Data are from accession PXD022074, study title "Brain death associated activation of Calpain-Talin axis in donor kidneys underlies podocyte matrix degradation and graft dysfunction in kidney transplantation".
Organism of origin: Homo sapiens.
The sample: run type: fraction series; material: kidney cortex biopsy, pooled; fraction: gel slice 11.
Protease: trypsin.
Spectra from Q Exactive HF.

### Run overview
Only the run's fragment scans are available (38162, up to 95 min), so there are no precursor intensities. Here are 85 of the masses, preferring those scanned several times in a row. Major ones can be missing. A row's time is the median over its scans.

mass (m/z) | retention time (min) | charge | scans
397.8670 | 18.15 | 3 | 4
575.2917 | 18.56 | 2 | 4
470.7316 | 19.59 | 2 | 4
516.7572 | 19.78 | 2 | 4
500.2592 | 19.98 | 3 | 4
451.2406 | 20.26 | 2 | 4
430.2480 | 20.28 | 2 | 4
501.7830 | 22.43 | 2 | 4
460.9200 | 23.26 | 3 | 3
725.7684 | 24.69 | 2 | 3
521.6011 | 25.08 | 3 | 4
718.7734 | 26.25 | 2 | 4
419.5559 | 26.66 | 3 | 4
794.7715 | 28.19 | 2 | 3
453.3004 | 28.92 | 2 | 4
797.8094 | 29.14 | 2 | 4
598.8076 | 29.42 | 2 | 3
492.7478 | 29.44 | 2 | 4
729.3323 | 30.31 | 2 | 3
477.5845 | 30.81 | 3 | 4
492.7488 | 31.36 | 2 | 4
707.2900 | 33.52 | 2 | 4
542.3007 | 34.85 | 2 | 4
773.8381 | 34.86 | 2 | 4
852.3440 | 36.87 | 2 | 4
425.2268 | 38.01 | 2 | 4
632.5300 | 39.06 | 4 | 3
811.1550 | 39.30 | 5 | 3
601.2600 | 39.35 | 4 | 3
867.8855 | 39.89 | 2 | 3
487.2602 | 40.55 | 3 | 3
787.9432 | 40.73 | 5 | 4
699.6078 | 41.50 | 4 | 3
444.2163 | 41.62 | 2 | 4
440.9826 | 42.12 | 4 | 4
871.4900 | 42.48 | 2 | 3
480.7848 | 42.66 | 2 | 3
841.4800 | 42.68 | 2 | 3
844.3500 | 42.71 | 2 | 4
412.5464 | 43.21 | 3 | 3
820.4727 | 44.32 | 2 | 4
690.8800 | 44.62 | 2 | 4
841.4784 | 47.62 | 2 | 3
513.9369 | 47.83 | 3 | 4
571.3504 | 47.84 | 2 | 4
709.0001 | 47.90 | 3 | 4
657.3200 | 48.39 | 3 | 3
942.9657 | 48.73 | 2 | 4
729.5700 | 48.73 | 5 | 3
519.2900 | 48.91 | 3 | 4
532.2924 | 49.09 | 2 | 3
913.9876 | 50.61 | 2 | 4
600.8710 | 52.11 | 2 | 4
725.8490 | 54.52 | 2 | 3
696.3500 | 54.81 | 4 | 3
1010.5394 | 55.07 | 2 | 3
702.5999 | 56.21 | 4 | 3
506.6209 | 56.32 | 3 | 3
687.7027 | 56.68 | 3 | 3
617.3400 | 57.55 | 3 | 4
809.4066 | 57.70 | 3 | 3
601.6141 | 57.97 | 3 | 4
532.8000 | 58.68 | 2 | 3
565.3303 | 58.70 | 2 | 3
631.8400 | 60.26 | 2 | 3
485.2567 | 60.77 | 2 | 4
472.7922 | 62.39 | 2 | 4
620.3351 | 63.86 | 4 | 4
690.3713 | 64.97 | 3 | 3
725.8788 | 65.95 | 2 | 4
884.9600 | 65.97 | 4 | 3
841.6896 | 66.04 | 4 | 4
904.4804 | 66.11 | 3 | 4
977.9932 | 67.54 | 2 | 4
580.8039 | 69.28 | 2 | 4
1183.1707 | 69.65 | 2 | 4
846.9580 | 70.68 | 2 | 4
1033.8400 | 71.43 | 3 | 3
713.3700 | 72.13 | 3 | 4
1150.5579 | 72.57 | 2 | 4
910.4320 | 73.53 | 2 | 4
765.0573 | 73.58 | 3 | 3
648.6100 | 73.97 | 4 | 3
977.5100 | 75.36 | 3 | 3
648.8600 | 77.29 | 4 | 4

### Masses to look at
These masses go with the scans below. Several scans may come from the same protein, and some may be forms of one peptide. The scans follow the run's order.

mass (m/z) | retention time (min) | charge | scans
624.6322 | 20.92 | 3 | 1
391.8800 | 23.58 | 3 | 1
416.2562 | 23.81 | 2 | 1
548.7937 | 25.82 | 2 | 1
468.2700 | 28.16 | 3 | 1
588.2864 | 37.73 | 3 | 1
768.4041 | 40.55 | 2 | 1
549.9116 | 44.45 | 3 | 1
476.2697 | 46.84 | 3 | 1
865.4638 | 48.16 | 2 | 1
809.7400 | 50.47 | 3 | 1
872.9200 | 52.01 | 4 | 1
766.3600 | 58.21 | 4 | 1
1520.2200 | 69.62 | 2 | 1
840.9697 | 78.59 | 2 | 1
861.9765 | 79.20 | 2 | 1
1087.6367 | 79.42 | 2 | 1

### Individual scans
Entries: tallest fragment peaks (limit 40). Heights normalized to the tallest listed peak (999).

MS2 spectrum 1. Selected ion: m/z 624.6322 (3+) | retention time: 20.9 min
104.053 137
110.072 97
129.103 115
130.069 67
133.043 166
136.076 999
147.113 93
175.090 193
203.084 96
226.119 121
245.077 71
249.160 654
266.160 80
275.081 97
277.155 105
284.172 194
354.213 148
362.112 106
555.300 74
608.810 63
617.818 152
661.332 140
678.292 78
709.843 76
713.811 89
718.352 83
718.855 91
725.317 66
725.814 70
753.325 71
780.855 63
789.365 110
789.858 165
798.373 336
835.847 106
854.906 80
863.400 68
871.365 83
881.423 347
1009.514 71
Match: YLC(+57.02)NSPQKPNDRDHK (prob. 99%)
Peak assignments: 110.072 -> H immonium | 129.103 -> y1-H2O | 133.043 -> C(cam) immonium | 136.076 -> Y immonium | 147.113 -> y1 | 226.119 -> int PQ | 249.160 -> a2 | 266.160 -> y2-H2O | 275.081 -> int C(+57.02)N | 277.155 -> b2 | 284.172 -> y2 | 354.213 -> int PQK | 362.112 -> int C(+57.02)NS | 555.300 -> y4 | 608.810 -> y10-H2O(2+) | 617.818 -> y10(2+) | 661.332 -> y11(2+) | 709.843 -> y12-NH3(2+) | 718.352 -> y12(2+) | 718.855 -> y12(2+) iso1 | 789.365 -> y13-H2O(2+) | 789.858 -> y13-NH3(2+) | 798.373 -> y13(2+) | 854.906 -> y14(2+) | 863.400 -> b14(2+) | 881.423 -> y7 | 1009.514 -> y8

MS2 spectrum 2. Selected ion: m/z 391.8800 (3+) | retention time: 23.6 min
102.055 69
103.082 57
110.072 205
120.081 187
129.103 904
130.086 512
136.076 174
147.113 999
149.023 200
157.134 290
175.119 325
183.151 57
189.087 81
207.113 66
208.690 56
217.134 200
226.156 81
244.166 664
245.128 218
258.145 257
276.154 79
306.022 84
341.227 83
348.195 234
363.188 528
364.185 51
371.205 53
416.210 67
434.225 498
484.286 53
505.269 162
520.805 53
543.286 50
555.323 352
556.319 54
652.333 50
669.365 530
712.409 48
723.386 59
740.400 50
Match: ALRVDNAASEK (prob. 99%)
Peak assignments: 102.055 -> E immonium | 129.103 -> y1-H2O | 130.086 -> y1-NH3 | 147.113 -> y1 | 157.134 -> a2 | 258.145 -> y2-H2O | 276.154 -> y2 | 341.227 -> b3 | 363.188 -> y3 | 371.205 -> int RVD | 416.210 -> y4-H2O | 434.225 -> y4 | 484.286 -> int LRVD | 505.269 -> y5 | 543.286 -> y10-NH3(2+) | 555.323 -> b5 | 652.333 -> b6-NH3 | 669.365 -> b6 | 712.409 -> a7 | 723.386 -> b7-NH3 | 740.400 -> b7

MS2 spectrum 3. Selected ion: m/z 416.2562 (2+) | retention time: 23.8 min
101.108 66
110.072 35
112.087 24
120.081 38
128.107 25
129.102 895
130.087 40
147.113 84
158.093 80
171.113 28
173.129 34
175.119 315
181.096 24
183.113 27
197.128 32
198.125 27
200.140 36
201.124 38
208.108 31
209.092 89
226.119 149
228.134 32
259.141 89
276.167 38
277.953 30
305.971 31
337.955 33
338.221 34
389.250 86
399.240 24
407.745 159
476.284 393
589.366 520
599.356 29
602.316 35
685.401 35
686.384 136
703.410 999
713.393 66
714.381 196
Match: KNLSLTR (prob. 99%)
Peak assignments: 101.108 -> a1 | 112.087 -> R-NH3 immonium | 158.093 -> y1-NH3 | 173.129 -> int LS-CO | 175.119 -> y1 | 183.113 -> int LS-H2O | 200.140 -> int NL-CO | 201.124 -> int LS | 226.119 -> b2-NH3 | 228.134 -> int NL | 259.141 -> y2-NH3 | 276.167 -> y2 | 338.221 -> b3-H2O | 389.250 -> y3 | 407.745 -> p-NH3(2+) | 476.284 -> y4 | 589.366 -> y5 | 685.401 -> y6-H2O | 686.384 -> y6-NH3 | 703.410 -> y6

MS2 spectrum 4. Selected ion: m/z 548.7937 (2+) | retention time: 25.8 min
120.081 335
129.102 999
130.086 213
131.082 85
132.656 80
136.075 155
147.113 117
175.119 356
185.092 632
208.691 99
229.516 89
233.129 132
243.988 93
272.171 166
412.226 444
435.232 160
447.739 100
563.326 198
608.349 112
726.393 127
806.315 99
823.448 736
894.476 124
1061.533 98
Match: TTAPYKYPR (prob. 99%)
Peak assignments: 136.075 -> Y immonium | 175.119 -> y1 | 185.092 -> b2-H2O | 272.171 -> y2 | 412.226 -> y6(2+) | 435.232 -> y3 | 447.739 -> y7(2+) | 563.326 -> y4 | 726.393 -> y5 | 823.448 -> y6 | 894.476 -> y7

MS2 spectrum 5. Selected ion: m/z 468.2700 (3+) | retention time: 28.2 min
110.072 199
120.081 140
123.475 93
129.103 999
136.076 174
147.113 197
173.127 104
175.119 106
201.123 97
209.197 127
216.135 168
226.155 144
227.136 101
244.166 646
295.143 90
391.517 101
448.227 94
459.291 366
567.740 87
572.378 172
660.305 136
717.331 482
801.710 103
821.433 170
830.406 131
Match: QRYPDGIISKPK with an M+1 precursor (prob. 99%)
Peak assignments: 129.103 -> y1-H2O | 136.076 -> Y immonium | 147.113 -> y1 | 173.127 -> int IS-CO | 201.123 -> int IS | 216.135 -> int SK | 226.155 -> y2-H2O | 227.136 -> y2-NH3 | 244.166 -> y2 | 448.227 -> b3 | 459.291 -> y4 | 572.378 -> y5 | 660.305 -> b5 | 717.331 -> b6 | 830.406 -> b7

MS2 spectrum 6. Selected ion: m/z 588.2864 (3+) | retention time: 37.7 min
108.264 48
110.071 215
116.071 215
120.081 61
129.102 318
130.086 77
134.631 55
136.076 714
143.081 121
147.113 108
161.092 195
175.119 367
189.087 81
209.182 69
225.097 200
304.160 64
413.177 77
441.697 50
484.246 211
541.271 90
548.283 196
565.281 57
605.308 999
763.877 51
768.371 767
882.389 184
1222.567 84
Match: STSHKPDEIYGMIER (prob. 99%)
Peak assignments: 110.071 -> H immonium | 136.076 -> Y immonium | 161.092 -> a2 | 175.119 -> y1 | 189.087 -> b2 | 225.097 -> int SH | 304.160 -> y2 | 413.177 -> b4 | 441.697 -> b8(2+) | 541.271 -> b5 | 548.283 -> y4 | 605.308 -> y5 | 768.371 -> y6 | 882.389 -> b8 | 1222.567 -> y10

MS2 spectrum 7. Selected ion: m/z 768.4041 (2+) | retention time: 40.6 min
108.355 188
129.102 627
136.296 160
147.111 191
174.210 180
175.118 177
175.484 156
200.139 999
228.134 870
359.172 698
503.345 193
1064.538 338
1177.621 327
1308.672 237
Match: NLMIETTEDTIKK (prob. 90%)
Peak assignments: 129.102 -> y1-H2O | 147.111 -> y1 | 200.139 -> a2 | 228.134 -> b2 | 359.172 -> b3 | 1064.538 -> y9 | 1177.621 -> y10 | 1308.672 -> y11

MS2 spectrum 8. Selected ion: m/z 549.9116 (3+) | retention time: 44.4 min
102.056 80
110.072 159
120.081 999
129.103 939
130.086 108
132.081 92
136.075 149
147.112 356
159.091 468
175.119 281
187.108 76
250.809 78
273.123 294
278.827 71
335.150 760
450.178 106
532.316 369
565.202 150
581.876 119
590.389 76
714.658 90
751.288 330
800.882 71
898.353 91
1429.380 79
Match: TKFSASQFWDDC(+57.02)R (prob. 99%)
Peak assignments: 120.081 -> F immonium | 159.091 -> W immonium | 175.119 -> y1 | 335.150 -> y2 | 450.178 -> y3 | 565.202 -> y4 | 751.288 -> y5 | 898.353 -> y6

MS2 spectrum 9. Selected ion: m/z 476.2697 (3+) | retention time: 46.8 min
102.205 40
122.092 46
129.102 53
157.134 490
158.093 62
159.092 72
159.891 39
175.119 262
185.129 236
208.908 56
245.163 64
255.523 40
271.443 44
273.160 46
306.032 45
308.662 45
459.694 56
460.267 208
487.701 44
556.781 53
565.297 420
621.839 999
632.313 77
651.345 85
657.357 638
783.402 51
Match: LALGNGLRGDVWR (prob. 99%)
Peak assignments: 157.134 -> a2 | 158.093 -> y1-NH3 | 159.092 -> W immonium | 175.119 -> y1 | 185.129 -> b2 | 460.267 -> y3 | 556.781 -> y10-NH3(2+) | 565.297 -> y10(2+) | 621.839 -> y11(2+) | 632.313 -> y5 | 657.357 -> y12(2+)

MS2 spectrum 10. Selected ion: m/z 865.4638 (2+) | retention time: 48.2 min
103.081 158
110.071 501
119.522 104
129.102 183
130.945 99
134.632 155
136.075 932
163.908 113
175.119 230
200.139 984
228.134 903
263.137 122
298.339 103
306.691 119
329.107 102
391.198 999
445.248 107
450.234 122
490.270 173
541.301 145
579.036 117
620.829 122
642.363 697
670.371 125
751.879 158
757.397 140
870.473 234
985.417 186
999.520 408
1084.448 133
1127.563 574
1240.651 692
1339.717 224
Match: NIYVLQELDNPGAKR (prob. 99%)
Peak assignments: 136.075 -> Y immonium | 175.119 -> y1 | 200.139 -> a2 | 228.134 -> b2 | 263.137 -> int YV | 391.198 -> b3 | 490.270 -> b4 | 620.829 -> y11(2+) | 642.363 -> y6 | 670.371 -> y12(2+) | 757.397 -> y7 | 870.473 -> y8 | 999.520 -> y9 | 1127.563 -> y10 | 1240.651 -> y11 | 1339.717 -> y12

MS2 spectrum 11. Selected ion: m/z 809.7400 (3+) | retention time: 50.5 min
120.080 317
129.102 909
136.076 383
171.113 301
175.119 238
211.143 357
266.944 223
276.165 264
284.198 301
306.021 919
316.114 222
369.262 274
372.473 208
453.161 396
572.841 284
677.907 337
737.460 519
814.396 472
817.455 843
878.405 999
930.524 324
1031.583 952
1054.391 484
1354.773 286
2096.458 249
Match: QPEDADTGEEPLLTIAVNKETR with an M+1 precursor (prob. 85%)
Peak assignments: 175.119 -> y1 | 276.165 -> y2 | 284.198 -> int IAV | 316.114 -> int EDA | 453.161 -> b4-NH3 | 572.841 -> y10(2+) | 677.907 -> y12(2+) | 817.455 -> y7 | 930.524 -> y8 | 1031.583 -> y9 | 1054.391 -> b10-H2O

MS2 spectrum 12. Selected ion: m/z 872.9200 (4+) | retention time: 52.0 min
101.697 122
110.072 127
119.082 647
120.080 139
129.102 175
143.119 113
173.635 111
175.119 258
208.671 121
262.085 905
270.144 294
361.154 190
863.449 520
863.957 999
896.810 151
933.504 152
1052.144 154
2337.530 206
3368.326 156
Match: unidentified

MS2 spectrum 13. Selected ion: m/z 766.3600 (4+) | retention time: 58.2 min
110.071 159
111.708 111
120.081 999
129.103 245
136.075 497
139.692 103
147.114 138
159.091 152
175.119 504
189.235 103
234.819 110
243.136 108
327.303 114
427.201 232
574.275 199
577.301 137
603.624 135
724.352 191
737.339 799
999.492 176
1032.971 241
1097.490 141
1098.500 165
Match: KGDLYFNSGDLLM(+15.99)VDHENFIYFHDR with an M+1 precursor (prob. 85%)
Peak assignments: 110.071 -> H immonium | 120.081 -> F immonium | 136.075 -> Y immonium | 175.119 -> y1 | 427.201 -> y3 | 574.275 -> y4 | 577.301 -> b5 | 737.339 -> y5 | 1032.971 -> b18(2+) | 1097.490 -> b10 | 1098.500 -> b10 iso1

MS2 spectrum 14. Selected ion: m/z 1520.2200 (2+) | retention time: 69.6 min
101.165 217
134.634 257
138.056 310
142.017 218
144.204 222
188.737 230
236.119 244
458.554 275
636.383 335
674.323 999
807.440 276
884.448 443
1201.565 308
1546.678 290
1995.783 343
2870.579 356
Match: TSNTDGIDSFLDKVDEVSTEPIPESWR with an M+2 precursor (prob. 50%) / TSN(+0.98)TDGIDSFLDKVDEVSTEPIPESWR with an M+1 precursor (prob. 5%)
The 1 Da shift has two readings: isotope or deamidation.
Peak assignments (top candidate): 674.323 -> y5 | 884.448 -> y7 | 1201.565 -> y10

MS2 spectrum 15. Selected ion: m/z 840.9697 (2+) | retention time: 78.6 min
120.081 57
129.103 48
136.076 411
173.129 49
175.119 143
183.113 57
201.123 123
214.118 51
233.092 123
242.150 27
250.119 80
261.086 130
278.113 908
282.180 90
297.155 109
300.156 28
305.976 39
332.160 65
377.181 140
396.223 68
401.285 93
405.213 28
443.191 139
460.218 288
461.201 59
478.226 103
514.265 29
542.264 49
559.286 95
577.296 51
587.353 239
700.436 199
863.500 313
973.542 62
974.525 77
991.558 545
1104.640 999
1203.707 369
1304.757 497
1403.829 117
Match: YNVTVIQYIGELLR (prob. 99%)
Peak assignments: 136.076 -> Y immonium | 173.129 -> int VT-CO | 175.119 -> y1 | 183.113 -> int VT-H2O | 201.123 -> int VT | 214.118 -> int NV | 242.150 -> int IQ | 250.119 -> a2 | 261.086 -> b2-NH3 | 278.113 -> b2 | 300.156 -> int IGE | 377.181 -> b3 | 401.285 -> y3 | 405.213 -> int IQY | 460.218 -> b4-H2O | 461.201 -> b4-NH3 | 478.226 -> b4 | 559.286 -> b5-H2O | 577.296 -> b5 | 587.353 -> y5 | 700.436 -> y6 | 863.500 -> y7 | 973.542 -> y8-H2O | 974.525 -> y8-NH3 | 991.558 -> y8 | 1104.640 -> y9 | 1203.707 -> y10 | 1304.757 -> y11 | 1403.829 -> y12

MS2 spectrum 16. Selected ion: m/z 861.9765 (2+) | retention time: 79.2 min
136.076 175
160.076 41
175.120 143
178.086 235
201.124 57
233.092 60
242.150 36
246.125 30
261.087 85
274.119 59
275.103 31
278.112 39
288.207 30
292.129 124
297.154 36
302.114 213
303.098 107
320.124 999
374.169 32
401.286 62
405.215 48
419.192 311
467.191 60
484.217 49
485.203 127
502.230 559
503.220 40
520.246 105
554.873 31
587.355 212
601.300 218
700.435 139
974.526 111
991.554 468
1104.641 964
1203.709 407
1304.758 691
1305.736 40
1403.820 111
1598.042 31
Relative to scan 15, this peptide measures about 42.01 Da heavier. The peaks in common include scan 15's y3, y5, y6, y8, y9, y10, y11 and y12. Moved by the same mass: scan 15's b2 to 320.124, b3 to 419.192, b4 to 520.246.
Match: (+42.01)-YNVTVIQYIGELLR (prob. 85%)
Peak assignments: 136.076 -> Y immonium | 175.120 -> y1 | 178.086 -> a1 | 201.124 -> int VT | 242.150 -> int IQ | 288.207 -> y2 | 292.129 -> a2 | 302.114 -> b2-H2O | 303.098 -> b2-NH3 | 320.124 -> b2 | 401.286 -> y3 | 405.215 -> int IQY | 419.192 -> b3 | 502.230 -> b4-H2O | 503.220 -> b4-NH3 | 520.246 -> b4 | 587.355 -> y5 | 601.300 -> b5-H2O | 700.435 -> y6 | 974.526 -> y8-NH3 | 991.554 -> y8 | 1104.641 -> y9 | 1203.709 -> y10 | 1304.758 -> y11 | 1403.820 -> y12

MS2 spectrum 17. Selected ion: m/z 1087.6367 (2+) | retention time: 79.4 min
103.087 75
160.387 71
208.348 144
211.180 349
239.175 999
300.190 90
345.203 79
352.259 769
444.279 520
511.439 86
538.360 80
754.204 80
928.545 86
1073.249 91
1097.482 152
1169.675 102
Match: (+26.02)-VLLVSPELQAAVEEILPSLK (prob. 40%)
Peak assignments: 211.180 -> a2 | 239.175 -> b2 | 300.190 -> int LVS | 352.259 -> b3 | 444.279 -> y4 | 538.360 -> b5 | 1169.675 -> y11

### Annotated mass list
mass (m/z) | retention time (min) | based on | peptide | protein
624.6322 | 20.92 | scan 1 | YLC(+57.02)NSPQKPNDRDHK | SLC27A2
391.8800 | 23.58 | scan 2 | ALRVDNAASEK | CSTF2 (or a close relative)
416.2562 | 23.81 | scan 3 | KNLSLTR | NELFA
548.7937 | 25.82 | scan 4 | TTAPYKYPR | ACSM3
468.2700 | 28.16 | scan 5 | QRYPDGIISKPK with an M+1 precursor | METTL3
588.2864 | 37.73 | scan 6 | STSHKPDEIYGMIER | METTL3
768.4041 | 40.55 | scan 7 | NLMIETTEDTIKK | RBM47
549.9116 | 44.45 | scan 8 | TKFSASQFWDDC(+57.02)R | SLC27A2
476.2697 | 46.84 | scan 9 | LALGNGLRGDVWR | SLC27A2
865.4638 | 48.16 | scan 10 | NIYVLQELDNPGAKR | XRCC6
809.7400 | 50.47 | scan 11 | QPEDADTGEEPLLTIAVNKETR with an M+1 precursor | RTKN
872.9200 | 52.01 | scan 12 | not assigned | -
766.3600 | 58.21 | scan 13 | KGDLYFNSGDLLM(+15.99)VDHENFIYFHDR with an M+1 precursor | SLC27A2
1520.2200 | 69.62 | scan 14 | TSNTDGIDSFLDKVDEVSTEPIPESWR with an M+2 precursor (uncertain) | SLC27A2, if the peptide is right
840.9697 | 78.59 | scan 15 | YNVTVIQYIGELLR | SLC27A2
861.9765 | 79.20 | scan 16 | (+42.01)-YNVTVIQYIGELLR | SLC27A2
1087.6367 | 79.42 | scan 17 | (+26.02)-VLLVSPELQAAVEEILPSLK (only a guess) | SLC27A2, if the peptide is right

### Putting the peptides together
- Scans 1, 8, 9, 13, 15 and 16: 5 peptides of Long-chain fatty acid transport protein 2 (SLC27A2, O14975). These scans cover residues 290-302, 304-332, 335-347 and 456-480 of its 620 residues. Scans 14 and 17 may belong here too.
- Scans 5 and 6: 2 peptides of N(6)-adenosine-methyltransferase catalytic subunit METTL3 (METTL3, Q86U44). These scans cover residues 509-523 and 567-578 of its 580 residues.